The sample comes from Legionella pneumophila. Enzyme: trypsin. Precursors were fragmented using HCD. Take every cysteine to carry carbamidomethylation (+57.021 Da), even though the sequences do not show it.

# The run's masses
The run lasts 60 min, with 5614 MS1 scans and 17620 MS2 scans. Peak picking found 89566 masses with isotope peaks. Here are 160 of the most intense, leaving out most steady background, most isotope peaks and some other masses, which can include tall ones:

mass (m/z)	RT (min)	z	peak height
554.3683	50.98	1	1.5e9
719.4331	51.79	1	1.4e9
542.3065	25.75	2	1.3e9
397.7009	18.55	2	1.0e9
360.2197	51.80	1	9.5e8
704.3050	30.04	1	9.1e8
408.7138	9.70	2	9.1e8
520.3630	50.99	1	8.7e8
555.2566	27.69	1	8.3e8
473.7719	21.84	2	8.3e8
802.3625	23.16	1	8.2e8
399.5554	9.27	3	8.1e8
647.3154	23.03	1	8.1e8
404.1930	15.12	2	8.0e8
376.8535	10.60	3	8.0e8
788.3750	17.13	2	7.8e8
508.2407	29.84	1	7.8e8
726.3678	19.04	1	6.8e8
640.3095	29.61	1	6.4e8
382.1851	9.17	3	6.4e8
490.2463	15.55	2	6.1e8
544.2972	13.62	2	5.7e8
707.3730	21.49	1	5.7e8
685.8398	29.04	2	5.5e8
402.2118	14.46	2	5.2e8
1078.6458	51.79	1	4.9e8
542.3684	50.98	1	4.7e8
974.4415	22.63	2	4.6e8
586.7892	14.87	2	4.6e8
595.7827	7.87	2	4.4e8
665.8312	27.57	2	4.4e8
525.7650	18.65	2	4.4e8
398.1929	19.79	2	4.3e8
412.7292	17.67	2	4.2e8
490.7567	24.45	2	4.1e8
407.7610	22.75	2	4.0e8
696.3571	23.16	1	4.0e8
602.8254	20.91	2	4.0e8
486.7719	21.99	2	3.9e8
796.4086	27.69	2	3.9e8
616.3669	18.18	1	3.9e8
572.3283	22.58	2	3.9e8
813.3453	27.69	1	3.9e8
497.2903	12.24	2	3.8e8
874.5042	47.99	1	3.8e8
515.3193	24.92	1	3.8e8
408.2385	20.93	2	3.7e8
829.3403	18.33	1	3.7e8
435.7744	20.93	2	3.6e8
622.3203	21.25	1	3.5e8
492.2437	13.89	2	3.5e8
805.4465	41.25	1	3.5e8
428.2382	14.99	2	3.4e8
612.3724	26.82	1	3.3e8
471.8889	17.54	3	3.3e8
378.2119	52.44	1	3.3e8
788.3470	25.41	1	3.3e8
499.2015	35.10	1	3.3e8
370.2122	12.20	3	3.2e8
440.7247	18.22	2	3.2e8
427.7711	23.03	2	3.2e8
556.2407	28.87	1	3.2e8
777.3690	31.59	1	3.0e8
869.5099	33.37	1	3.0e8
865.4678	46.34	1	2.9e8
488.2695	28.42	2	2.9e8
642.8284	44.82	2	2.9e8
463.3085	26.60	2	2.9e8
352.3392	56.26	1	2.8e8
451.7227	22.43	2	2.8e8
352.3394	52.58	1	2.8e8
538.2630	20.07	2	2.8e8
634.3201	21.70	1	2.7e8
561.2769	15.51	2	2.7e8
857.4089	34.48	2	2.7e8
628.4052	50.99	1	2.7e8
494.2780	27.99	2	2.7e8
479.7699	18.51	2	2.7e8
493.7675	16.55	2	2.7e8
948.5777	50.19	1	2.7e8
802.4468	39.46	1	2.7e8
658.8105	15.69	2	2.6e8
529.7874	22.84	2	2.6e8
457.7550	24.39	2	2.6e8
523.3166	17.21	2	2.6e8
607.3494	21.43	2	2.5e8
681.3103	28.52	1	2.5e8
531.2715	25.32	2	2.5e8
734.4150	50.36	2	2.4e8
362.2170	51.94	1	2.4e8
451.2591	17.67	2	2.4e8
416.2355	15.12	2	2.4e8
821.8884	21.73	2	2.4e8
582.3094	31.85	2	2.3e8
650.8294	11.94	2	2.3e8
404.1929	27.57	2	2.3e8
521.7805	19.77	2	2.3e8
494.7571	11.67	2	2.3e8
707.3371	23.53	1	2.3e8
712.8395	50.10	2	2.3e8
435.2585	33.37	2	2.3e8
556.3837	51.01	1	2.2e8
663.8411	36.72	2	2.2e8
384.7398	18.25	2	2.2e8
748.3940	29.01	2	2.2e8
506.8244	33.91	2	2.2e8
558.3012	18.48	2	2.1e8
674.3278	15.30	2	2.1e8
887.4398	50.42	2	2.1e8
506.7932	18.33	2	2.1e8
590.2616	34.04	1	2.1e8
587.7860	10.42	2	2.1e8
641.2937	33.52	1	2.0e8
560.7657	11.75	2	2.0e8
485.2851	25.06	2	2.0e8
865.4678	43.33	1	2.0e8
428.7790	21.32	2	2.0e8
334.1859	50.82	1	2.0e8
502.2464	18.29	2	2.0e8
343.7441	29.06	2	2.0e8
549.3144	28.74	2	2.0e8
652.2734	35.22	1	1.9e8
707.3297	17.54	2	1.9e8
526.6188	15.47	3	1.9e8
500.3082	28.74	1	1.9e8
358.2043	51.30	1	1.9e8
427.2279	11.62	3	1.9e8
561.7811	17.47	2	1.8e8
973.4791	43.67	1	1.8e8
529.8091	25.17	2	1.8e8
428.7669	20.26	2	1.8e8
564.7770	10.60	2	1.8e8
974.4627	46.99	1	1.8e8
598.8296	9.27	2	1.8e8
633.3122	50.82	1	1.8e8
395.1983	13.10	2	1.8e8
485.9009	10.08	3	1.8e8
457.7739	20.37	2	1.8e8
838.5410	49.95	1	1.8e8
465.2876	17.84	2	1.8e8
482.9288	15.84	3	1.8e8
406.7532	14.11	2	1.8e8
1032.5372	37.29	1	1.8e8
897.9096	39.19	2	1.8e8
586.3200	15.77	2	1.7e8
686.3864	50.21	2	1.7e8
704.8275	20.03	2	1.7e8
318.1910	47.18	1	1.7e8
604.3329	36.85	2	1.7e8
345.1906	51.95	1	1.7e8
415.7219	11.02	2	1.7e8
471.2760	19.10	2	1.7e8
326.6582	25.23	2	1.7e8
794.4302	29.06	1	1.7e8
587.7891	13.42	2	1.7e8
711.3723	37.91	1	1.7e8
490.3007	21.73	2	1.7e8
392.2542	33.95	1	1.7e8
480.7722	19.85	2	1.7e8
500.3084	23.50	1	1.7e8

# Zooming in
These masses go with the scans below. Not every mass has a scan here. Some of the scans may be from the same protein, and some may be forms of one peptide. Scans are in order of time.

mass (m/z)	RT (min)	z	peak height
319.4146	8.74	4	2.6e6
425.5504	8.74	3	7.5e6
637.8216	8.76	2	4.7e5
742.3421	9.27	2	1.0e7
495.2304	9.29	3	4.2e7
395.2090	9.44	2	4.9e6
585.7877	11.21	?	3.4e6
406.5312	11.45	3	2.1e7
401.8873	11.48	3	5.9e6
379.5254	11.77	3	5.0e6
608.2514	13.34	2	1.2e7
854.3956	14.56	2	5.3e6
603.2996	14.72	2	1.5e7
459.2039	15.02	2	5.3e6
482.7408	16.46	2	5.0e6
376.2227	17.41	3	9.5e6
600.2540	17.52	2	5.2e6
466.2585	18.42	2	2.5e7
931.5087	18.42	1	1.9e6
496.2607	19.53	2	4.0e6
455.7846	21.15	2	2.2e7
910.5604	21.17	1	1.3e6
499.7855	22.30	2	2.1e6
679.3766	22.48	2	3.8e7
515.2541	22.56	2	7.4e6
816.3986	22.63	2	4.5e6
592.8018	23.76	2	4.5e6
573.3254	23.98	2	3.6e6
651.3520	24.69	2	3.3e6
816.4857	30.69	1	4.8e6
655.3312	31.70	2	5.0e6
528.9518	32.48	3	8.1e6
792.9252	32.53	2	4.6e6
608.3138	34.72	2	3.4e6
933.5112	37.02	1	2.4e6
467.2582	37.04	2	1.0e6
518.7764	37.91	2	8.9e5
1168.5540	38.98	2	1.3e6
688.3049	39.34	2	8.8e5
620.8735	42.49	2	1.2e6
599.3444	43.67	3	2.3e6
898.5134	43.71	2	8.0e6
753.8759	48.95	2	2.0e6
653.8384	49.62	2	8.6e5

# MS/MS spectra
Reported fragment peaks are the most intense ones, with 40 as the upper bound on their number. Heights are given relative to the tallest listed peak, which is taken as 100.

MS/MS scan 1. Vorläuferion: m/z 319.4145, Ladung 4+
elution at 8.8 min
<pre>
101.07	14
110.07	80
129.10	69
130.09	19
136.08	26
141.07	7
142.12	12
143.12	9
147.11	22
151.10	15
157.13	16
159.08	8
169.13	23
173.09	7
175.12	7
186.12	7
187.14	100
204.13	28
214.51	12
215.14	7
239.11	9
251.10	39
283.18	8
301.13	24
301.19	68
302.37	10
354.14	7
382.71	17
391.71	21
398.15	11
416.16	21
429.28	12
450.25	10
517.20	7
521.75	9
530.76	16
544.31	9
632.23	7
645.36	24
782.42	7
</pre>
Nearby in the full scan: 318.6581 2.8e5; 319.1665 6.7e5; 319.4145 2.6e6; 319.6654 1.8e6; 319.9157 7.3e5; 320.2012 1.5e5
Fragment matches:
imm. H 110.07
y1-H2O 129.10
y1-NH3 130.09
imm. Y 136.08
y1 147.11
y3++ 151.10
y2-H2O 186.12
a2 187.14
y2 204.13
b2 215.14
HT internal 239.11
y3-H2O 283.18
YH internal 301.13
y3 301.19
HTD internal 354.14
y7-H2O++ 382.71
y7++ 391.71
DYH internal 416.16
y4 429.28
DYHT internal 517.20
y9-H2O++ 521.75
y9++ 530.76
y5 544.31
y6 645.36
y7 782.42
Top hit: TIDYHTDKPGK, 99%
Source protein: Alpha-2-macroglobulin (JBJ86_02540, A0AAN5T038)

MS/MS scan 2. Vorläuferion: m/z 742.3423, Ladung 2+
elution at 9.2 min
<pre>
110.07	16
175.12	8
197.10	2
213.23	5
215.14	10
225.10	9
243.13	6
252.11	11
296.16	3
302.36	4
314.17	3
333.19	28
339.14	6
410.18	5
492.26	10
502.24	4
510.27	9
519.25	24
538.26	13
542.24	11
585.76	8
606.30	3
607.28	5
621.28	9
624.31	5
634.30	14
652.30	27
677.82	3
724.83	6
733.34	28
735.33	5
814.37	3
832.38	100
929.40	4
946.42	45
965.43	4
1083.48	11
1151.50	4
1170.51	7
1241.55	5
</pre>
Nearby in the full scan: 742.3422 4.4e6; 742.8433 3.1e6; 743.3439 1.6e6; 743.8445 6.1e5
Fragment matches:
imm. H 110.07
y1 175.12
SH-CO internal 197.10
a2 215.14
SH internal 225.10
b2 243.13
HN internal 252.11
b3-H2O 296.16
b3 314.17
y3 333.19
SHN internal 339.14
ASHN internal 410.18
a5 510.27
y5 519.25
b5 538.26
y10++ 542.24
y11++ 585.76
y12++ 621.28
a6 624.31
b6-H2O 634.30
b6 652.30
y13++ 677.82
prec-H2O++ 733.34
y7 735.33
y8-H2O 814.37
y8 832.38
y9-NH3 929.40
y9 946.42
b9 965.43
y10 1083.48
b11 1151.50
y11 1170.51
y12 1241.55
Top hit: ELASHNPTDADSAR, 99%
Source protein: Alpha-2-macroglobulin (JBJ86_02540, A0AAN5T038)

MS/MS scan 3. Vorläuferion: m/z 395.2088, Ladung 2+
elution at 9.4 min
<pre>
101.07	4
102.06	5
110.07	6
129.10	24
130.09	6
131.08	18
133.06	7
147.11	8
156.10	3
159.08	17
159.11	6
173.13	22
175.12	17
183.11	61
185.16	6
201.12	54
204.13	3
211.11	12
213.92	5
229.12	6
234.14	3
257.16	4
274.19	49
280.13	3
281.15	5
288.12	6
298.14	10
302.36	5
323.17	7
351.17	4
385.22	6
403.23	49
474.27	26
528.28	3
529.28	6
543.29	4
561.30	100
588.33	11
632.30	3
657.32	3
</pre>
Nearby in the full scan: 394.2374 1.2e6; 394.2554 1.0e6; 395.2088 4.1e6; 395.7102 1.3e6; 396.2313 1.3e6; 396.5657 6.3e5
Fragment matches:
a1 102.06
SA-CO internal 131.08
SA internal 159.08
y1 175.12
a2 201.12
b2-H2O 211.11
b2 229.12
y2-NH3 257.16
y2 274.19
y5++ 281.15
SAE internal 288.12
b3-H2O 298.14
y3-H2O 385.22
y3 403.23
y4 474.27
y5-H2O 543.29
y5 561.30
Top hit: EVSAEVR, 99%
Source protein: Alpha-2-macroglobulin (JBJ86_02540, A0AAN5T038)

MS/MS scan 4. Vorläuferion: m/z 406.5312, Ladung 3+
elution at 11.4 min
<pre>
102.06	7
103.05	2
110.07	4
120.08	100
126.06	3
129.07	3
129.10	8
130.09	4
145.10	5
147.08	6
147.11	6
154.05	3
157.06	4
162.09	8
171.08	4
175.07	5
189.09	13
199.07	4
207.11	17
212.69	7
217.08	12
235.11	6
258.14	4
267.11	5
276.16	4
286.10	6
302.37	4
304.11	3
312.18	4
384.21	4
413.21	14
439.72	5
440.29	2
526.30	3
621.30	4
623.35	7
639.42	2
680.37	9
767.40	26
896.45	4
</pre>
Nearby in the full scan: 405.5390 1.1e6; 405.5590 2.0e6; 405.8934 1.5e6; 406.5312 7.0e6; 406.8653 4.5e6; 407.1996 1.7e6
Fragment matches:
imm. E 102.06
imm. H 110.07
imm. F 120.08
y1-H2O 129.10
y1-NH3 130.09
SS-CO internal 147.08
y1 147.11
SS-H2O internal 157.06
SS internal 175.07
SE-CO internal 189.09
SE-H2O internal 199.07
y3++ 207.11
SE internal 217.08
b2 235.11
y2-H2O 258.14
HE internal 267.11
y2 276.16
SSE-H2O internal 286.10
SSE internal 304.11
y5++ 312.18
y7++ 384.21
y3 413.21
y8-H2O++ 439.72
y4 526.30
y5 623.35
y6 680.37
y7 767.40
y8 896.45
Top hit: FSSESGPIHEK, 99%
Source protein: Alpha-2-macroglobulin (JBJ86_02540, A0AAN5T038)

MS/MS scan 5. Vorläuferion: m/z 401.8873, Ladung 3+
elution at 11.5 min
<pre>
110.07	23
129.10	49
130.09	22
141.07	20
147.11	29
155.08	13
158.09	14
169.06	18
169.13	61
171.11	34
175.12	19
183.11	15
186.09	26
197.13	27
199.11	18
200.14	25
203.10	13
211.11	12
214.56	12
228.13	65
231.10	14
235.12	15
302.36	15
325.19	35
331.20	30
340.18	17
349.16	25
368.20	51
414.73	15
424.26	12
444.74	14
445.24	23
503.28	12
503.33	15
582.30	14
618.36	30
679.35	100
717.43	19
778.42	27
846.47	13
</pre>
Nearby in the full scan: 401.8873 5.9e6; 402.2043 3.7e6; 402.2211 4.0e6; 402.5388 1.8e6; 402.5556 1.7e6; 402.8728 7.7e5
Fragment matches:
imm. H 110.07
y1-H2O 129.10
y1-NH3 130.09
y1 147.11
a2 171.11
b2 199.11
PVQ internal 325.19
y3 331.20
y6++ 340.18
PHN internal 349.16
y10+++ 368.20
PVQV internal 424.26
y8-H2O++ 444.74
y4 445.24
y9++ 503.28
y5 582.30
y6 679.35
y7 778.42
Top hit: TPVQVPHNPSK, 99%
Source protein: N-acetylmuramoyl-L-alanine amidase AmiC (O6C86_00245, A0AAP3HAV8)

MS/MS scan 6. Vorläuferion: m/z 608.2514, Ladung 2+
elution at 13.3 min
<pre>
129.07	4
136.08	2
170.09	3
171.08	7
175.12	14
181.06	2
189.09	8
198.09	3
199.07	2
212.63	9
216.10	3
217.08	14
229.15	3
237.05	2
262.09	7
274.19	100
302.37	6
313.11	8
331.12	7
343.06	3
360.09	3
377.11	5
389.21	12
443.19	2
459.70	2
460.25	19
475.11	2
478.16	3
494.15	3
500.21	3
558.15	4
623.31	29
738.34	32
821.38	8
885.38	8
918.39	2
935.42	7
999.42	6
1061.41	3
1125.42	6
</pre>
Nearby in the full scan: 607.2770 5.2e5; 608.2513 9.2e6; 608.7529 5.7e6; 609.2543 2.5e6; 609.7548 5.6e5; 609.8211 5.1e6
Fragment matches:
imm. Y 136.08
y1 175.12
a2 189.09
b2-H2O 199.07
b2 217.08
NM[+15.9949] internal 262.09
y2 274.19
b3-H2O 313.11
b3 331.12
DNM[+15.9949] internal 377.11
y3 389.21
y7++ 443.19
y4 460.25
b4 478.16
y8++ 500.21
y5 623.31
y6 738.34
y7-CH4SO 821.38
y7 885.38
y8-CH4SO 935.42
y8 999.42
Top hit: TDNM[+15.9949]DYADVR, 99%
Source protein: Alpha-2-macroglobulin (JBJ86_02540, A0AAN5T038)

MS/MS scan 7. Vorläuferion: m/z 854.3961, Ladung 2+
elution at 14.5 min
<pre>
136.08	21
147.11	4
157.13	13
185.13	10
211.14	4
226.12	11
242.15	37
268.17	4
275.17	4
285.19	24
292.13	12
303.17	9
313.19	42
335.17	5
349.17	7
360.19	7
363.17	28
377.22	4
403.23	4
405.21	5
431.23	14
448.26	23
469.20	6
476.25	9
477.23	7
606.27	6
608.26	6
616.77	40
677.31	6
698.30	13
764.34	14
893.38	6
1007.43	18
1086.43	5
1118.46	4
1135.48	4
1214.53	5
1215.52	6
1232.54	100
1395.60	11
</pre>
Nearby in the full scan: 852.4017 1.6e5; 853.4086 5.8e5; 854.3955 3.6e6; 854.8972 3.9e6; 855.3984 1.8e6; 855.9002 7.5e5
Fragment matches:
imm. Y 136.08
y1 147.11
a2 157.13
b2 185.13
PQ internal 226.12
b3 242.15
a4 285.19
GAY internal 292.13
b4 313.19
y3 349.17
LGAY internal 405.21
a5 448.26
PQNE internal 469.20
b5 476.25
y4 477.23
y5 606.27
y11-NH3++ 608.26
y11++ 616.77
y6 677.31
y12++ 698.30
y7 764.34
y8 893.38
y9 1007.43
y10-NH3 1118.46
y10 1135.48
b12-NH3 1214.53
y11-NH3 1215.52
y11 1232.54
y12 1395.60
Top hit: ALGAYPQNESAEQSDK, 99%
Source protein: Alpha-2-macroglobulin (JBJ86_02540, A0AAN5T038)

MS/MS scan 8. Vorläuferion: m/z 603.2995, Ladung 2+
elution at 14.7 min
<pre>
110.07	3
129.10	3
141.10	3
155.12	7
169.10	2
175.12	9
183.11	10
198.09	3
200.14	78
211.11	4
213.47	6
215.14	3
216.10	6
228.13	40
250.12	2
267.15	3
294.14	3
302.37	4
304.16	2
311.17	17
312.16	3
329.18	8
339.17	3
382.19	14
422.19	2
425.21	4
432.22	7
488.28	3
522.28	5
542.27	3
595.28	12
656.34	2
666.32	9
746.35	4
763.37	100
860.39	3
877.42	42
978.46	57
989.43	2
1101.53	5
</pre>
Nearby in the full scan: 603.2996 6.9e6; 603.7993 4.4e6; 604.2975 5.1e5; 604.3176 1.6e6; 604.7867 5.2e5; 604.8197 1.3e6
Fragment matches:
PA-CO internal 141.10
PA internal 169.10
y1 175.12
TN-H2O internal 198.09
a2 200.14
b2-NH3 211.11
LT internal 215.14
TN internal 216.10
b2 228.13
y2 304.16
b3-H2O 311.17
b3-NH3 312.16
b3 329.18
y6++ 382.19
b4-H2O 425.21
y3 432.22
y4 595.28
y5 666.32
y6-NH3 746.35
y6 763.37
y7-NH3 860.39
y7 877.42
y8 978.46
Top hit: NLTNPAYQER, 99%
Source protein: N-acetylmuramoyl-L-alanine amidase AmiC (O6C86_00245, A0AAP3HAV8)

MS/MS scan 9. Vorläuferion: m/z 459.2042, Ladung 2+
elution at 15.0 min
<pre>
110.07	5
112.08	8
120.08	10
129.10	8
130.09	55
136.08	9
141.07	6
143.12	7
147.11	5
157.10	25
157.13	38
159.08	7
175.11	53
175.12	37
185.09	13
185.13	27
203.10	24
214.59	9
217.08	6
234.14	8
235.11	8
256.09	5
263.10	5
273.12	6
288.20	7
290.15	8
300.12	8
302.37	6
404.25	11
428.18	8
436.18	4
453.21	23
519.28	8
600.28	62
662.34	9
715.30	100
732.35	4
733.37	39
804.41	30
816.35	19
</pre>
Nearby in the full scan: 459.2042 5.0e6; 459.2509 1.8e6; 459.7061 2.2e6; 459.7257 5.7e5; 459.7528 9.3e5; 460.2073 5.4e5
Fragment matches:
imm. F 120.08
imm. Y 136.08
a2 175.11
y1 175.12
b2-H2O 185.09
b2 203.10
TD internal 217.08
DF-CO internal 235.11
DF internal 263.10
y2-NH3 273.12
y2 290.15
b3-H2O 300.12
y3-NH3 436.18
y3 453.21
y4 600.28
y5 715.30
y6 816.35
Top hit: TTDFYDR, 99%
Source protein: Alpha-2-macroglobulin (JBJ86_02540, A0AAN5T038)

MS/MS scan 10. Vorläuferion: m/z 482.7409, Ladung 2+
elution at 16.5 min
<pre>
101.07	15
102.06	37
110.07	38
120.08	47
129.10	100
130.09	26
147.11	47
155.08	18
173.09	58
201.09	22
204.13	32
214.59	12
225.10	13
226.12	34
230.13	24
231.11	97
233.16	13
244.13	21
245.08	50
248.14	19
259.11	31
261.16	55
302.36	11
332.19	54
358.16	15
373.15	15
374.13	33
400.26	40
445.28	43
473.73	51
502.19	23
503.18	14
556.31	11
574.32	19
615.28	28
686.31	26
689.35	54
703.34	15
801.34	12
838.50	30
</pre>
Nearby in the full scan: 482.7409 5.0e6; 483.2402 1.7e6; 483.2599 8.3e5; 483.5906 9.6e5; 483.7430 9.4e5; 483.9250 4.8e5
Fragment matches:
a1 101.07
imm. E 102.06
imm. F 120.08
y1-H2O 129.10
y1-NH3 130.09
y1 147.11
y2-NH3 244.13
DE internal 245.08
a2 248.14
b2-NH3 259.11
y2 261.16
y3 332.19
DEL internal 358.16
b3-H2O 373.15
b3-NH3 374.13
y4 445.28
prec-H2O++ 473.73
b4-H2O 502.19
b4-NH3 503.18
y5-H2O 556.31
y5 574.32
b5-H2O 615.28
b6-H2O 686.31
y6 689.35
b7-NH3 801.34
Top hit: QFDELANK, 99%
Source protein: Ubiquinone biosynthesis accessory factor UbiK (ubiK, A0AAP3HCS1)

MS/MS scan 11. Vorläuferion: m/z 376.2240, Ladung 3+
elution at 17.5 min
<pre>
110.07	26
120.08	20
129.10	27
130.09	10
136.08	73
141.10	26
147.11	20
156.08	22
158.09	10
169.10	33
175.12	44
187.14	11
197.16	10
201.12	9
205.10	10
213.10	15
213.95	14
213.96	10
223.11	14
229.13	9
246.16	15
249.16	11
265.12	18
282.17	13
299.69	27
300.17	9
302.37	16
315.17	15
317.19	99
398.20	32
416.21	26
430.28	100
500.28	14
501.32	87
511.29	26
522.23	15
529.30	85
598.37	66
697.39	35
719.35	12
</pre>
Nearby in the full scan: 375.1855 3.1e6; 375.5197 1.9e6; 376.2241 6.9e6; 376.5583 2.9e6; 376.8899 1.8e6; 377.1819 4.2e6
Fragment matches:
y1-NH3 158.09
b2-NH3 169.10
y1 175.12
y2-NH3 229.13
y2 246.16
y6++ 299.69
y3-NH3 300.17
b3 315.17
y3 317.19
b4-H2O 398.20
b4 416.21
y4 430.28
y5 501.32
b5-H2O 511.29
b5 529.30
y6 598.37
b7 697.39
Top hit: KGETLPAIAAR, 99%
Source protein: N-acetylmuramoyl-L-alanine amidase AmiC (O6C86_00245, A0AAP3HAV8)

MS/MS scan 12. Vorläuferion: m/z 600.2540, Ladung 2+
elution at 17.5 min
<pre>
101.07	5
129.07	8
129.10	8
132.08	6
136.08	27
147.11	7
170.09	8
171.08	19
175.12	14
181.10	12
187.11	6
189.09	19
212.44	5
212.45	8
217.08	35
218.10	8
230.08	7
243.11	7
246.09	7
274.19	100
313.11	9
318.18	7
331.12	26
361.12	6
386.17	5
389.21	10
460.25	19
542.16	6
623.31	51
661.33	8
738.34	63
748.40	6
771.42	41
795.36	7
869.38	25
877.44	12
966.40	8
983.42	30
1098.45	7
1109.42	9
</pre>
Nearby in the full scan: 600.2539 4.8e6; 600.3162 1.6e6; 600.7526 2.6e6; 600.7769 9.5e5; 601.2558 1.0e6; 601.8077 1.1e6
Relative to scan 6, the neutral mass is about 15.99 Da lighter. The peaks in common include that scan's b2, b3, y1, y2, y3, y4, y5 and y6. Shifted by that mass: scan 6's y7 to 869.38, y8 to 983.42.
Fragment matches:
imm. Y 136.08
y1 175.12
a2 189.09
b2 217.08
NM-CO internal 218.10
DN internal 230.08
NM internal 246.09
y2 274.19
b3-H2O 313.11
b3 331.12
DNM internal 361.12
y3 389.21
y4 460.25
y5 623.31
y6 738.34
y7 869.38
y8-NH3 966.40
y8 983.42
y9 1098.45
Top hit: TDNMDYADVR, 99%
Source protein: Alpha-2-macroglobulin (JBJ86_02540, A0AAN5T038)

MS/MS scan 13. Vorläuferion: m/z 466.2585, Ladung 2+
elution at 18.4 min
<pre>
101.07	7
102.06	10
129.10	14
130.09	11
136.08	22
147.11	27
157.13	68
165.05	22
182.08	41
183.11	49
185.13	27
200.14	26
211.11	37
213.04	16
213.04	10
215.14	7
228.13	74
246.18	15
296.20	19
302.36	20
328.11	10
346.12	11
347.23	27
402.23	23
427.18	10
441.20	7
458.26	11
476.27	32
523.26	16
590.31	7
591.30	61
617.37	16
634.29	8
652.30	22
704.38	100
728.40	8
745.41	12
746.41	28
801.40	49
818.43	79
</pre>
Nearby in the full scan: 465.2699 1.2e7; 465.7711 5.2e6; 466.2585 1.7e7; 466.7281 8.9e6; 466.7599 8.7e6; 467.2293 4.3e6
Fragment matches:
imm. E 102.06
y1-H2O 129.10
y1-NH3 130.09
y1 147.11
a2 200.14
b2-NH3 211.11
b2 228.13
y2 246.18
DET-H2O internal 328.11
DET internal 346.12
y3 347.23
y4-H2O 458.26
y4 476.27
y5 591.30
y6 704.38
y7-NH3 801.40
y7 818.43
Top hit: LNIDETVK, 99%
Source protein: Alpha-2-macroglobulin (JBJ86_02540, A0AAN5T038)

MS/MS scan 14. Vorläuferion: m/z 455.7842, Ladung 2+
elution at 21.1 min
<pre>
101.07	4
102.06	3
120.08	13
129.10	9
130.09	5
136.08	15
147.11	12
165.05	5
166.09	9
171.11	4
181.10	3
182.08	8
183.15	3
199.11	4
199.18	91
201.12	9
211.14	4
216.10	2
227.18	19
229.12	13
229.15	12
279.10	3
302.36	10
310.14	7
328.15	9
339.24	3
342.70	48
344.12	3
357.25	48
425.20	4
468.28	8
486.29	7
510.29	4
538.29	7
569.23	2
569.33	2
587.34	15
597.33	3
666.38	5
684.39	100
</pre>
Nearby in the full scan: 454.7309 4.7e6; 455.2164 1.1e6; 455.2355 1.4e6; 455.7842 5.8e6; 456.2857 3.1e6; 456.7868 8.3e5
Fragment matches:
imm. E 102.06
y1-H2O 129.10
y1-NH3 130.09
y1 147.11
PT-CO internal 171.11
PT-H2O internal 181.10
IP-CO internal 183.15
PT internal 199.11
a2 199.18
IP internal 211.14
b2 227.18
PTE-H2O internal 310.14
PTE internal 328.15
y3-H2O 339.24
y6++ 342.70
y3 357.25
PTEP internal 425.20
y4-H2O 468.28
y4 486.29
PTEPL internal 538.29
y5-H2O 569.33
y5 587.34
y6-H2O 666.38
y6 684.39
Top hit: IIPTEPLK, 99%
Source protein: Alpha-2-macroglobulin (JBJ86_02540, A0AAN5T038)

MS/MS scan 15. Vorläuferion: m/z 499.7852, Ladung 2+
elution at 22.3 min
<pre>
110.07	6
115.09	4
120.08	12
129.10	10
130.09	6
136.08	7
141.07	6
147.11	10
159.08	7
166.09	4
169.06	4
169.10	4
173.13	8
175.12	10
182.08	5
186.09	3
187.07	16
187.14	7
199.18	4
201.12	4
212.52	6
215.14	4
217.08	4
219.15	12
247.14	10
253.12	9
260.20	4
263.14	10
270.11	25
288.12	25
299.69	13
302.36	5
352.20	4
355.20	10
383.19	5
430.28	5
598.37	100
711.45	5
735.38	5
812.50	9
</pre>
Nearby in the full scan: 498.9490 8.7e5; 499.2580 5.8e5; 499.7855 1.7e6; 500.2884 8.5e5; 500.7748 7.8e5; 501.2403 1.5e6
Against scan 11, the neutral mass is about 128.09 Da lighter. Shared peaks include that scan's y1, y4, y6 and y6++. Moved by the same mass: scan 11's b3 to 187.07 (b2 here), b4 to 288.12 (b3 here).
Fragment matches:
a2 159.08
b2-H2O 169.06
PA internal 169.10
y1 175.12
b2 187.07
TL-CO internal 187.14
TL internal 215.14
b3-H2O 270.11
b3 288.12
y6++ 299.69
b4-H2O 383.19
y4 430.28
y6 598.37
y7 711.45
y8 812.50
Top hit: GETLPAIAAR, 95%
Source protein: N-acetylmuramoyl-L-alanine amidase AmiC (O6C86_00245, A0AAP3HAV8)

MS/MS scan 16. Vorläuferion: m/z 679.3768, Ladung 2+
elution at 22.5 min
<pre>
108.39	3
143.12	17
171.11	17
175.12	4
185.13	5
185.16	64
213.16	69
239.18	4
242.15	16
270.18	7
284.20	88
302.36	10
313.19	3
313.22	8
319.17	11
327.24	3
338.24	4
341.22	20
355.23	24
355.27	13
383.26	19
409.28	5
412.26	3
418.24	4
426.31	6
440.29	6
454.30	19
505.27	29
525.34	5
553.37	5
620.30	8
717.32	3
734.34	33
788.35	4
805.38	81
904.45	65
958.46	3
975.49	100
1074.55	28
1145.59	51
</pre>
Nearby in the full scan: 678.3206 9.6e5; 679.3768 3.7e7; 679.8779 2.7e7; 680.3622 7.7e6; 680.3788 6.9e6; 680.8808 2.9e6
Fragment matches:
AV-CO internal 143.12
AV internal 171.11
y1 175.12
IA internal 185.13
a2 185.16
b2 213.16
AVA internal 242.15
VAV internal 270.18
b3 284.20
y3 319.17
AVAV internal 341.22
IAVA internal 355.23
a4 355.27
b4 383.26
y4 418.24
a5 426.31
b5 454.30
y5 505.27
b6 553.37
y6 620.30
y7-NH3 717.32
y7 734.34
y8-NH3 788.35
y8 805.38
y9 904.45
y10-NH3 958.46
y10 975.49
y11 1074.55
y12 1145.59
Top hit: VIAVAVANDSVGSR, 99%
Source protein: Alpha-2-macroglobulin (JBJ86_02540, A0AAN5T038)

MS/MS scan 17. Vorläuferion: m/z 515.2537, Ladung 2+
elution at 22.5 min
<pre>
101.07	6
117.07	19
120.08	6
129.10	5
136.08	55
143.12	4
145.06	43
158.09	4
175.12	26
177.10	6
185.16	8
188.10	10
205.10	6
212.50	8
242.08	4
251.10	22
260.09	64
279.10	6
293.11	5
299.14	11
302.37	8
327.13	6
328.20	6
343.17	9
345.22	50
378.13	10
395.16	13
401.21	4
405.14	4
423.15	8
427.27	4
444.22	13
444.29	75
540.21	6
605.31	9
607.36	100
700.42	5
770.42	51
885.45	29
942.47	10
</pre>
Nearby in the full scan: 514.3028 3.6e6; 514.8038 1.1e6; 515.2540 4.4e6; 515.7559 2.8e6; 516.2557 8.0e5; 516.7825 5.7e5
Fragment matches:
a2 117.07
imm. Y 136.08
b2 145.06
y1-NH3 158.09
y1 175.12
b3-H2O 242.08
DY-CO internal 251.10
b3 260.09
DY internal 279.10
YY-CO internal 299.14
YY internal 327.13
y3-NH3 328.20
y3 345.22
a4 395.16
b4-H2O 405.14
b4 423.15
y4-NH3 427.27
y4 444.29
y5 607.36
y6 770.42
y7 885.45
y8 942.47
Top hit: SGDYYVGLR, 99%
Source protein: N-acetylmuramoyl-L-alanine amidase AmiC (O6C86_00245, A0AAP3HAV8)

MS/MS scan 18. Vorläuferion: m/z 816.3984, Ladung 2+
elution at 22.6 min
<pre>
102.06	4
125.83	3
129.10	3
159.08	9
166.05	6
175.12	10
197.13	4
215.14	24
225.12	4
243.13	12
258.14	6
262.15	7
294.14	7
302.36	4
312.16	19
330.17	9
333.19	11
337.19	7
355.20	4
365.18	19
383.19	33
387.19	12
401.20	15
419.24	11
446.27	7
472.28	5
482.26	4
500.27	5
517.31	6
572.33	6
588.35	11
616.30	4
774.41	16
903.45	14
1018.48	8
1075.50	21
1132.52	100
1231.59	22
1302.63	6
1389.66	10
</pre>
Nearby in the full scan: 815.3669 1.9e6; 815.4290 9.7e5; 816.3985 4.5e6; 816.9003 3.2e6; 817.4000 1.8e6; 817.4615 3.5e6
Fragment matches:
a1 102.06
SA internal 159.08
y1 175.12
a2 215.14
b2-H2O 225.12
b2 243.13
SAV internal 258.14
y2 262.15
b3-H2O 312.16
b3 330.17
y3 333.19
b4-H2O 383.19
b4 401.20
y4 446.27
a5 472.28
b5-H2O 482.26
b5 500.27
y5 517.31
y6 588.35
y13++ 616.30
y8 774.41
y9 903.45
y10 1018.48
y11 1075.50
y12 1132.52
y13 1231.59
y14 1302.63
y15 1389.66
Top hit: EISAVGGDEGEAALASR, 99%
Source protein: Alpha-2-macroglobulin (JBJ86_02540, A0AAN5T038)

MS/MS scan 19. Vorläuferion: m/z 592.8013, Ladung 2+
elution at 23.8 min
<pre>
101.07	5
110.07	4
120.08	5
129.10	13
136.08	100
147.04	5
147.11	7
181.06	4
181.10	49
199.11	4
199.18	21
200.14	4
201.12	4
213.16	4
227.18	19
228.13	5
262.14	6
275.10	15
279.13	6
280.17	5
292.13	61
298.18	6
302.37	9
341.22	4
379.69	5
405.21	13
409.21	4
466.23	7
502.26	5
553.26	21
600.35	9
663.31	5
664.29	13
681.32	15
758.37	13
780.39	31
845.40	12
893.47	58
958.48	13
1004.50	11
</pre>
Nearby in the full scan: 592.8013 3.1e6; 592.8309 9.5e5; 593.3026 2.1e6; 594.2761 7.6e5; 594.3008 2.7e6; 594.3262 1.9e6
Fragment matches:
imm. Q 101.07
imm. F 120.08
y1-H2O 129.10
imm. Y 136.08
y1 147.11
VQ-CO internal 200.14
LV internal 213.16
VQ internal 228.13
y2 262.14
b2-NH3 275.10
b2 292.13
QLV internal 341.22
b3 405.21
y3 409.21
y4 466.23
y9-H2O++ 502.26
y5 553.26
y6-H2O 663.31
y6-NH3 664.29
y6 681.32
y7 780.39
y8 893.47
y9-NH3 1004.50
Top hit: YQLVQSGFDK, 99%
Source protein: Alpha-2-macroglobulin (JBJ86_02540, A0AAN5T038)

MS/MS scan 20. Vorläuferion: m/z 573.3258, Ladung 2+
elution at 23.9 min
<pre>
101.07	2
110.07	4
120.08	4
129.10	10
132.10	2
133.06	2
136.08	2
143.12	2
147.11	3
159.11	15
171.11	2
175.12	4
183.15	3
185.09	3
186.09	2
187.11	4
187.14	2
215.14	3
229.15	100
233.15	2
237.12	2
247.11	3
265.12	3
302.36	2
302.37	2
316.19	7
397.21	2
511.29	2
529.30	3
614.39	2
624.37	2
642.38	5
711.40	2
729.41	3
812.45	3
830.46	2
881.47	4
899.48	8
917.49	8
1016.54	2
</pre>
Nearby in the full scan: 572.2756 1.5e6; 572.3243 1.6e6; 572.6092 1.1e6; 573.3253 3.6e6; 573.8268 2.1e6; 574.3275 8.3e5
Fragment matches:
y1 132.10
SP internal 185.09
TI-CO internal 187.14
TI internal 215.14
y2 229.15
y3 316.19
b5-H2O 511.29
b5 529.30
a6 614.39
b6-H2O 624.37
b6 642.38
b7-H2O 711.40
b7 729.41
b8-H2O 812.45
b8 830.46
b9-H2O 899.48
b9 917.49
Top hit: KVEATISTSPL, 99%
Source protein: Alpha-2-macroglobulin (JBJ86_02540, A0AAN5T038)

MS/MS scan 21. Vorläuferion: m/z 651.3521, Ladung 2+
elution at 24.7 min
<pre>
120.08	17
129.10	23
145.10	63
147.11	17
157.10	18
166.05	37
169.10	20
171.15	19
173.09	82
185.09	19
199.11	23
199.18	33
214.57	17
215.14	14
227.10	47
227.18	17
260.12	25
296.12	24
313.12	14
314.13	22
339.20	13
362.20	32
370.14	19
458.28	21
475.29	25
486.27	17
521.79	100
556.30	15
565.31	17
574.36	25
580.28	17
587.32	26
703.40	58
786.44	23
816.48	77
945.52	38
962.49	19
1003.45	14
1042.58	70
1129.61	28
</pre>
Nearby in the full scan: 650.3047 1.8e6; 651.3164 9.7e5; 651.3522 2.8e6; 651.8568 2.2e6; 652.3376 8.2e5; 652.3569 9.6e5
Fragment matches:
y1-H2O 129.10
a2 145.10
y1 147.11
SP-CO internal 157.10
b2 173.09
SP internal 185.09
PE-CO internal 199.11
PE internal 227.10
b3 260.12
SPE-H2O internal 296.12
SPE internal 314.13
y4 362.20
y5 475.29
y10++ 521.79
y11-H2O++ 556.30
y11++ 565.31
y6 574.36
y7 703.40
y8 816.48
y9 945.52
y10 1042.58
y11 1129.61
Top hit: TASPELEVIGSAK, 50%; alternatively TASPEIEVIGSAK, 50%
The I/L forms fit the peaks equally well.
Source protein: Alpha-2-macroglobulin (JBJ86_02540, A0AAN5T038)

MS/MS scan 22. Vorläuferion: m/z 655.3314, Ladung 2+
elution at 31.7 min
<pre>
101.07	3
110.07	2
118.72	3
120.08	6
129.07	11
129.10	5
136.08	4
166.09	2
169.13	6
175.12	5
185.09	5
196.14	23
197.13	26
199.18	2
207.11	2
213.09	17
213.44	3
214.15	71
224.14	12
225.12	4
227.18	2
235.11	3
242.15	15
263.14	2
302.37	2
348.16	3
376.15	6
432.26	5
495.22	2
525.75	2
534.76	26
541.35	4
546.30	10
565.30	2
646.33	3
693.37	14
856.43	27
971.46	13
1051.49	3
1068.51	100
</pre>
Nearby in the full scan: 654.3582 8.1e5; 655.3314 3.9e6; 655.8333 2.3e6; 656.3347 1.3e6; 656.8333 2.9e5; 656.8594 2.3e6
Fragment matches:
a1 101.07
imm. F 120.08
imm. Y 136.08
y1 175.12
PD-CO internal 185.09
PD internal 213.09
a2 214.15
b2-H2O 224.14
b2-NH3 225.12
b2 242.15
PDY internal 376.15
y4 432.26
y9-H2O++ 525.75
y9++ 534.76
y5 546.30
prec-H2O++ 646.33
y6 693.37
y7 856.43
y8 971.46
y9-NH3 1051.49
y9 1068.51
Top hit: QIPDYFNGSIR, 99%
Source protein: Alpha-2-macroglobulin (JBJ86_02540, A0AAN5T038)

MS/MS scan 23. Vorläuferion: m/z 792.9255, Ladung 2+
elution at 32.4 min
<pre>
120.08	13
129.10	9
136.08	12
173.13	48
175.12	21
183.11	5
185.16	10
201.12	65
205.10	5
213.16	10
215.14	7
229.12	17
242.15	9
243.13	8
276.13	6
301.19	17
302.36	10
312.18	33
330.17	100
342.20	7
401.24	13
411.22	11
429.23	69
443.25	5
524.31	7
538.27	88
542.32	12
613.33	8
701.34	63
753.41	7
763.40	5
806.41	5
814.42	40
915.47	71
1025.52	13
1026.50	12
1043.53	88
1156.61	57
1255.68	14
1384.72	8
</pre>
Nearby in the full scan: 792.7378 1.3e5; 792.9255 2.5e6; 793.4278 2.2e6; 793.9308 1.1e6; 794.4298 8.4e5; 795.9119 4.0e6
Fragment matches:
imm. Y 136.08
a2 173.13
y1 175.12
b2-H2O 183.11
VI-CO internal 185.16
b2 201.12
VI internal 213.16
TL internal 215.14
EV internal 229.12
IQ internal 242.15
LE internal 243.13
y2 312.18
b3 330.17
LEV internal 342.20
a4 401.24
b4-H2O 411.22
b4 429.23
b5-H2O 524.31
y4 538.27
b5 542.32
y5 701.34
b7-H2O 753.41
y6 814.42
y7 915.47
y8-H2O 1025.52
y8-NH3 1026.50
y8 1043.53
y9 1156.61
y10 1255.68
y11 1384.72
Top hit: SLEVIQTLYPEHR, 99%
Source protein: Alpha-2-macroglobulin (JBJ86_02540, A0AAN5T038)

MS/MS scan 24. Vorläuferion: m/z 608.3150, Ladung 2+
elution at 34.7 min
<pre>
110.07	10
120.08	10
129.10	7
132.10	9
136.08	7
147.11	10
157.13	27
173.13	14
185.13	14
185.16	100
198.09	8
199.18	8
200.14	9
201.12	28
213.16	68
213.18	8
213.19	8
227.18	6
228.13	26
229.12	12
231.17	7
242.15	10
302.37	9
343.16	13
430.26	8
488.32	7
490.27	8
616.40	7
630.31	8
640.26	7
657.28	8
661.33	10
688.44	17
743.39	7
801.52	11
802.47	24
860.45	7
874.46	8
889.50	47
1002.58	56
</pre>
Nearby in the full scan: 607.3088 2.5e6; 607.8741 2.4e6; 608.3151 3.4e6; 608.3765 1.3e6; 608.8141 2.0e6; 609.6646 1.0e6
Fragment matches:
y1 132.10
a2 157.13
b2 185.13
y2-H2O 213.16
y2 231.17
b6-NH3 640.26
b6 657.28
Top hit: AINNDEINTVL, 80%
Source protein: Alpha-2-macroglobulin (JBJ86_02540, A0AAN5T038), if the peptide is right

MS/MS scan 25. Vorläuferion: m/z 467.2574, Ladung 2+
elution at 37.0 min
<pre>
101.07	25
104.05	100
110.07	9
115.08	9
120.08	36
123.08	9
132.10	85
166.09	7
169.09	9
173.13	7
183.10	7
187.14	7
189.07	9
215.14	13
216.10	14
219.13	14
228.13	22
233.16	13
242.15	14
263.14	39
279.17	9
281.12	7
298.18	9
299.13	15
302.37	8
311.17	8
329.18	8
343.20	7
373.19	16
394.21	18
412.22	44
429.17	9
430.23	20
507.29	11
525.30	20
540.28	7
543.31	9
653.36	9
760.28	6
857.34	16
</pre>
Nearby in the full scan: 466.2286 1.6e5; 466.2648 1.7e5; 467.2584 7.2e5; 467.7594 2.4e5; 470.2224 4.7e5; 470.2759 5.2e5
Fragment matches:
imm. Q 101.07
imm. M 104.05
y1 132.10
TI-CO internal 187.14
TI internal 215.14
NT internal 216.10
b2 228.13
IQ internal 242.15
y2 263.14
b3-H2O 311.17
b3 329.18
TIQ internal 343.20
y3-H2O 373.19
b4-H2O 412.22
b4 430.23
b5-H2O 525.30
b5 543.31
b6-H2O 653.36
Top hit: INTTIQML, 99%
Source protein: Alpha-2-macroglobulin (JBJ86_02540, A0AAN5T038)

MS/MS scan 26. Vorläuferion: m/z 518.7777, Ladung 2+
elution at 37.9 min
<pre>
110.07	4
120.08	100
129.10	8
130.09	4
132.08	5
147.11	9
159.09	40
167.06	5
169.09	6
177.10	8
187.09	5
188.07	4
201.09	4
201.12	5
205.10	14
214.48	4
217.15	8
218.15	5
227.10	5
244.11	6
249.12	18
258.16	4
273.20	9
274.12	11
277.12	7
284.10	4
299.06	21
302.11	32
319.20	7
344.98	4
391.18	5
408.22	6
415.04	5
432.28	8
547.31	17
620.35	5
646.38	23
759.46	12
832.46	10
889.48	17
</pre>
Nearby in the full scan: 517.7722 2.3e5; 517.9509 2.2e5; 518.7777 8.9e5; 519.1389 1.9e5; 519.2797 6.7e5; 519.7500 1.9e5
Fragment matches:
imm. F 120.08
y1-H2O 129.10
y1-NH3 130.09
y1 147.11
imm. W 159.09
a2 177.10
b2-H2O 187.09
y2-NH3 201.12
b2 205.10
y2 218.15
GW internal 244.11
y3 319.20
b3 391.18
y7-NH3++ 408.22
y4 432.28
y5 547.31
y6 646.38
y7 832.46
y8 889.48
Top hit: FGWVDLTAK, 99%
Source protein: Alpha-2-macroglobulin (JBJ86_02540, A0AAN5T038)

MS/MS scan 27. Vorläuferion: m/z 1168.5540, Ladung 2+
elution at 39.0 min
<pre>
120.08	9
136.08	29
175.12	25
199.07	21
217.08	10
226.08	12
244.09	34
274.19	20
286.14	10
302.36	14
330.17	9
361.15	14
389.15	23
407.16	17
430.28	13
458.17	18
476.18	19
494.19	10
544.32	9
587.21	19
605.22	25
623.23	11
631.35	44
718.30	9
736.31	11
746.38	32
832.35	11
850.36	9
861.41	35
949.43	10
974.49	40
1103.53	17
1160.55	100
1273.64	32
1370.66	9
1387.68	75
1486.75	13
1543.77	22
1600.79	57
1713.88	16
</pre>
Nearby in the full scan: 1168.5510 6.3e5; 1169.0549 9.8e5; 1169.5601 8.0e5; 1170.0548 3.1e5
Fragment matches:
imm. Y 136.08
y1 175.12
SE-H2O internal 199.07
SE internal 217.08
b2-H2O 226.08
b2 244.09
y2 274.19
SEL internal 330.17
b3-H2O 389.15
b3 407.16
y4 430.28
b4-H2O 476.18
b4 494.19
y5 544.32
b5-H2O 605.22
b5 623.23
y6 631.35
b6-H2O 718.30
b6 736.31
y7 746.38
b8-H2O 832.35
b8 850.36
y8 861.41
b9 949.43
y9 974.49
y10 1103.53
y11 1160.55
y12 1273.64
y13-NH3 1370.66
y13 1387.68
y14 1486.75
y15 1543.77
y16 1600.79
y17 1713.88
Top hit: ENYSELGGVNLGELDDSNGVVR, 99%
Source protein: N-acetylmuramoyl-L-alanine amidase AmiC (O6C86_00245, A0AAP3HAV8)

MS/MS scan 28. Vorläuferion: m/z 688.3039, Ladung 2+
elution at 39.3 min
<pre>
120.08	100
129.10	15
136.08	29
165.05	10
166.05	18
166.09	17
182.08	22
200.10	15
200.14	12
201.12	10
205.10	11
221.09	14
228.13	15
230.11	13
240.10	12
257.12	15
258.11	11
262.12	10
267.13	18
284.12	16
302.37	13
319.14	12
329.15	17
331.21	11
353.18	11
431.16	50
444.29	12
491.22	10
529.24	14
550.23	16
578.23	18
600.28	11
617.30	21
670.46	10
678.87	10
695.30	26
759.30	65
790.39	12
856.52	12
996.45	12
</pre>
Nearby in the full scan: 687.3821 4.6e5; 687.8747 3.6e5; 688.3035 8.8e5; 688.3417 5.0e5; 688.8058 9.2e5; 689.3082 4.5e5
Fragment matches:
imm. F 120.08
imm. Y 136.08
y1 182.08
b2 200.10
GF internal 205.10
b3-NH3 240.10
b3 257.12
FN internal 262.12
PGE internal 284.12
GFN internal 319.14
y2 329.15
PGEM[+15.9949] internal 431.16
PGEM[+15.9949]F internal 578.23
b6-NH3 600.28
b6 617.30
y6-CH4SO 695.30
y6 759.30
Top hit: AQGFNVPGEM[+15.9949]FY, 85%
Source protein: Alpha-2-macroglobulin (JBJ86_02540, A0AAN5T038)

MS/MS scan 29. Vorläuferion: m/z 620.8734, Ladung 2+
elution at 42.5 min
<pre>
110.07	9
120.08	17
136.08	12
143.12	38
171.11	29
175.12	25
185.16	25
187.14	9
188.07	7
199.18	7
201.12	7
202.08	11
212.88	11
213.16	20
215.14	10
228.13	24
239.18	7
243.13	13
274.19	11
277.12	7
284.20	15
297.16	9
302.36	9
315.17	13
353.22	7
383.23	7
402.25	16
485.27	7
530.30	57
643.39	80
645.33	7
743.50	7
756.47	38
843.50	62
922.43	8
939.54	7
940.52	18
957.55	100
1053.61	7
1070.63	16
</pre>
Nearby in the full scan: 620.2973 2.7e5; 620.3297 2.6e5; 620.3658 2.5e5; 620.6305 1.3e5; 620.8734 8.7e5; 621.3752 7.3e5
Fragment matches:
a2 143.12
b2 171.11
y1 175.12
SL internal 201.12
NS internal 202.08
IN internal 228.13
y2 274.19
b3 284.20
INS-H2O internal 297.16
INS internal 315.17
y3 402.25
b5 485.27
y4 530.30
y5 643.39
y6 756.47
y7 843.50
y8-H2O 939.54
y8-NH3 940.52
y8 957.55
y9-NH3 1053.61
y9 1070.63
Top hit: GLINSLIQQVR, 99%
Source protein: N-acetylmuramoyl-L-alanine amidase AmiC (O6C86_00245, A0AAP3HAV8)

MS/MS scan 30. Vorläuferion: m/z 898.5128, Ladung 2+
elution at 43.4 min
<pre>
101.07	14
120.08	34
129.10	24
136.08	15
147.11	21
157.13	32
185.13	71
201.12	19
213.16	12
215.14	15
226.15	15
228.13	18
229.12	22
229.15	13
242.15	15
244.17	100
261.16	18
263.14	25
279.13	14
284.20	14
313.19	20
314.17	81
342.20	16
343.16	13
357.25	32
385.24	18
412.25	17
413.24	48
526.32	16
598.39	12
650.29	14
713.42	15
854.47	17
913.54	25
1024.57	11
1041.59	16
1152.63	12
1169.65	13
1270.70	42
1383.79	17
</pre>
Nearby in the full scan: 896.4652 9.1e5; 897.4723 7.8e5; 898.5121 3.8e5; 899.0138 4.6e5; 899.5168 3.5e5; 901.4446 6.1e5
Fragment matches:
imm. Q 101.07
y1-H2O 129.10
y1 147.11
a2 157.13
b2 185.13
TV internal 201.12
VL internal 213.16
LT internal 215.14
y2-H2O 226.15
EV internal 229.12
QI internal 242.15
y2 244.17
b3 314.17
LEV internal 342.20
VDQ internal 343.16
y3 357.25
a4 385.24
b4 413.24
b5 526.32
y5 598.39
y6 713.42
y15-NH3++ 854.47
y8 913.54
y9-NH3 1024.57
y9 1041.59
y10-NH3 1152.63
y10 1169.65
y11 1270.70
y12 1383.79
Top hit: ALEVLTQQTVDQILPK, 99%
Source protein: Alpha-2-macroglobulin (JBJ86_02540, A0AAN5T038)

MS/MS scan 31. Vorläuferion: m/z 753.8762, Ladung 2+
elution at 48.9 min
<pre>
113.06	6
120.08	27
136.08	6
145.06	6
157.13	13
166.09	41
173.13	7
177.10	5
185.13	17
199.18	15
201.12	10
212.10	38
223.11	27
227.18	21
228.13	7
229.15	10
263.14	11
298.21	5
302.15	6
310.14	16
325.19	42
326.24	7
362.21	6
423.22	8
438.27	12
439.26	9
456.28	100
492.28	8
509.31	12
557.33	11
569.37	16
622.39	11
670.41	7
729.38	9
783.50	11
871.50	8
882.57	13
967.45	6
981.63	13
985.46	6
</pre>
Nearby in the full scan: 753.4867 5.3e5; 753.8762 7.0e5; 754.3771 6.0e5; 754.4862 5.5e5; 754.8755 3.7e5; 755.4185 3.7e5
Fragment matches:
imm. F 120.08
a2 157.13
y1 166.09
b2 185.13
y2 223.11
y3 310.14
y4 423.22
b9-H2O 967.45
b9 985.46
Top hit: AINNDEINTVLSGF, 90%
Source protein: Alpha-2-macroglobulin (JBJ86_02540, A0AAN5T038)

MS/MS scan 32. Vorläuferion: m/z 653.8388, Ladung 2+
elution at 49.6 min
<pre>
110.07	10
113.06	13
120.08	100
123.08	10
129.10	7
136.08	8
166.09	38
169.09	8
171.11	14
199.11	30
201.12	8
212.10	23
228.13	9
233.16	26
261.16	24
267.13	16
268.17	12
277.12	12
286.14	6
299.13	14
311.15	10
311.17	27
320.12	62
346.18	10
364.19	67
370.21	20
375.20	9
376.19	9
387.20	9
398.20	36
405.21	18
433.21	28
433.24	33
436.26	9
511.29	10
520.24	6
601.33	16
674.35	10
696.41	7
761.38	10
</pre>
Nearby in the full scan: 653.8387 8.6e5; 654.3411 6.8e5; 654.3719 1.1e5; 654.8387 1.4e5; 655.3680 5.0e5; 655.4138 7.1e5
Fragment matches:
imm. F 120.08
y1 166.09
PT-CO internal 171.11
PT internal 199.11
IS internal 201.12
PN internal 212.10
FI-CO internal 233.16
FI internal 261.16
y2 267.13
SPN internal 299.13
PNV internal 311.17
b3 320.12
y3-H2O 346.18
y3 364.19
DFI internal 376.19
SPNV internal 398.20
a4 405.21
b4 433.21
y6 674.35
y7 761.38
Top hit: GDFIISPNVPTF, 99%
Source protein: Alpha-2-macroglobulin (JBJ86_02540, A0AAN5T038)

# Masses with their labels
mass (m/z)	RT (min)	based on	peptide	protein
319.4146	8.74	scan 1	TIDYHTDKPGK	Alpha-2-macroglobulin (A0AAN5T038)
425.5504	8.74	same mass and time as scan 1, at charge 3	TIDYHTDKPGK	Alpha-2-macroglobulin (A0AAN5T038)
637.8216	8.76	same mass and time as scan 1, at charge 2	TIDYHTDKPGK	Alpha-2-macroglobulin (A0AAN5T038)
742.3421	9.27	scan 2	ELASHNPTDADSAR	Alpha-2-macroglobulin (A0AAN5T038)
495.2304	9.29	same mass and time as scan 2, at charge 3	ELASHNPTDADSAR	Alpha-2-macroglobulin (A0AAN5T038)
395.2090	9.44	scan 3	EVSAEVR	Alpha-2-macroglobulin (A0AAN5T038)
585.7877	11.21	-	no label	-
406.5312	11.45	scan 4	FSSESGPIHEK	Alpha-2-macroglobulin (A0AAN5T038)
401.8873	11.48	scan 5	TPVQVPHNPSK	N-acetylmuramoyl-L-alanine amidase AmiC (A0AAP3HAV8)
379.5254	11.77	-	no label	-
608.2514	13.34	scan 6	TDNM[+15.9949]DYADVR	Alpha-2-macroglobulin (A0AAN5T038)
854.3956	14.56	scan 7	ALGAYPQNESAEQSDK	Alpha-2-macroglobulin (A0AAN5T038)
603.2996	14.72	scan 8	NLTNPAYQER	N-acetylmuramoyl-L-alanine amidase AmiC (A0AAP3HAV8)
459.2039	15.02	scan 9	TTDFYDR	Alpha-2-macroglobulin (A0AAN5T038)
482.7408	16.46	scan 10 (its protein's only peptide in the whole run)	QFDELANK	ubiK (rests on one peptide)
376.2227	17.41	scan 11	KGETLPAIAAR	N-acetylmuramoyl-L-alanine amidase AmiC (A0AAP3HAV8)
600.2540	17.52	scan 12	TDNMDYADVR	Alpha-2-macroglobulin (A0AAN5T038)
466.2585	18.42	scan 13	LNIDETVK	Alpha-2-macroglobulin (A0AAN5T038)
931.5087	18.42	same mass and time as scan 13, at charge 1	LNIDETVK	Alpha-2-macroglobulin (A0AAN5T038)
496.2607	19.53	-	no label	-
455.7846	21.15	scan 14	IIPTEPLK	Alpha-2-macroglobulin (A0AAN5T038)
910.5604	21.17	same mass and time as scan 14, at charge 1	IIPTEPLK	Alpha-2-macroglobulin (A0AAN5T038)
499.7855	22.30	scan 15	GETLPAIAAR	N-acetylmuramoyl-L-alanine amidase AmiC (A0AAP3HAV8)
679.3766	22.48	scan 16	VIAVAVANDSVGSR	Alpha-2-macroglobulin (A0AAN5T038)
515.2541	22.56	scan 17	SGDYYVGLR	N-acetylmuramoyl-L-alanine amidase AmiC (A0AAP3HAV8)
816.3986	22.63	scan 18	EISAVGGDEGEAALASR	Alpha-2-macroglobulin (A0AAN5T038)
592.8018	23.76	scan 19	YQLVQSGFDK	Alpha-2-macroglobulin (A0AAN5T038)
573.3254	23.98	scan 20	KVEATISTSPL	Alpha-2-macroglobulin (A0AAN5T038)
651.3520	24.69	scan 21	TASPELEVIGSAK (I or L uncertain)	Alpha-2-macroglobulin (A0AAN5T038)
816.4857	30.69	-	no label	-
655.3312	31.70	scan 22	QIPDYFNGSIR	Alpha-2-macroglobulin (A0AAN5T038)
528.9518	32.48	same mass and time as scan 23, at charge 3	SLEVIQTLYPEHR	Alpha-2-macroglobulin (A0AAN5T038)
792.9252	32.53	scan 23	SLEVIQTLYPEHR	Alpha-2-macroglobulin (A0AAN5T038)
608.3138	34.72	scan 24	AINNDEINTVL (uncertain)	Alpha-2-macroglobulin (A0AAN5T038), if the peptide is right
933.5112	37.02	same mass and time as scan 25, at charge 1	INTTIQML	Alpha-2-macroglobulin (A0AAN5T038)
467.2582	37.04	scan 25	INTTIQML	Alpha-2-macroglobulin (A0AAN5T038)
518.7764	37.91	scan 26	FGWVDLTAK	Alpha-2-macroglobulin (A0AAN5T038)
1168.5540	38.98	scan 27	ENYSELGGVNLGELDDSNGVVR	N-acetylmuramoyl-L-alanine amidase AmiC (A0AAP3HAV8)
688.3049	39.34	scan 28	AQGFNVPGEM[+15.9949]FY	Alpha-2-macroglobulin (A0AAN5T038)
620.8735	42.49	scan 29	GLINSLIQQVR	N-acetylmuramoyl-L-alanine amidase AmiC (A0AAP3HAV8)
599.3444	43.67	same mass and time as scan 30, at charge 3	ALEVLTQQTVDQILPK	Alpha-2-macroglobulin (A0AAN5T038)
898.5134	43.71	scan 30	ALEVLTQQTVDQILPK	Alpha-2-macroglobulin (A0AAN5T038)
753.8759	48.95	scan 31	AINNDEINTVLSGF	Alpha-2-macroglobulin (A0AAN5T038)
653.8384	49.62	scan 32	GDFIISPNVPTF	Alpha-2-macroglobulin (A0AAN5T038)

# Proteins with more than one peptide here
- Scans 1, 2, 3, 4, 6, 7, 9, 12, 13, 14, 16, 18, 19, 20, 21, 22, 23, 25, 26, 28, 30, 31 and 32: 22 peptides of Alpha-2-macroglobulin (JBJ86_02540, A0AAN5T038). These scans cover residues 1173-1183, 1213-1228, 1234-1250, 1281-1324, 1355-1367, 1435-1458, 1495-1513, 1551-1562, 1570-1583, 1656-1662, 1695-1708, 1712-1727, 1752-1759, 1773-1790, 1852-1861 and 1868-1876 of its 1921 residues. Scan 24 may belong here too.
- Scans 5, 8, 11, 15, 17, 27 and 29: 7 peptides of N-acetylmuramoyl-L-alanine amidase AmiC (O6C86_00245, A0AAP3HAV8). These scans cover residues 77-87, 172-182, 239-247, 299-320, 388-397 and 433-443 of its 476 residues.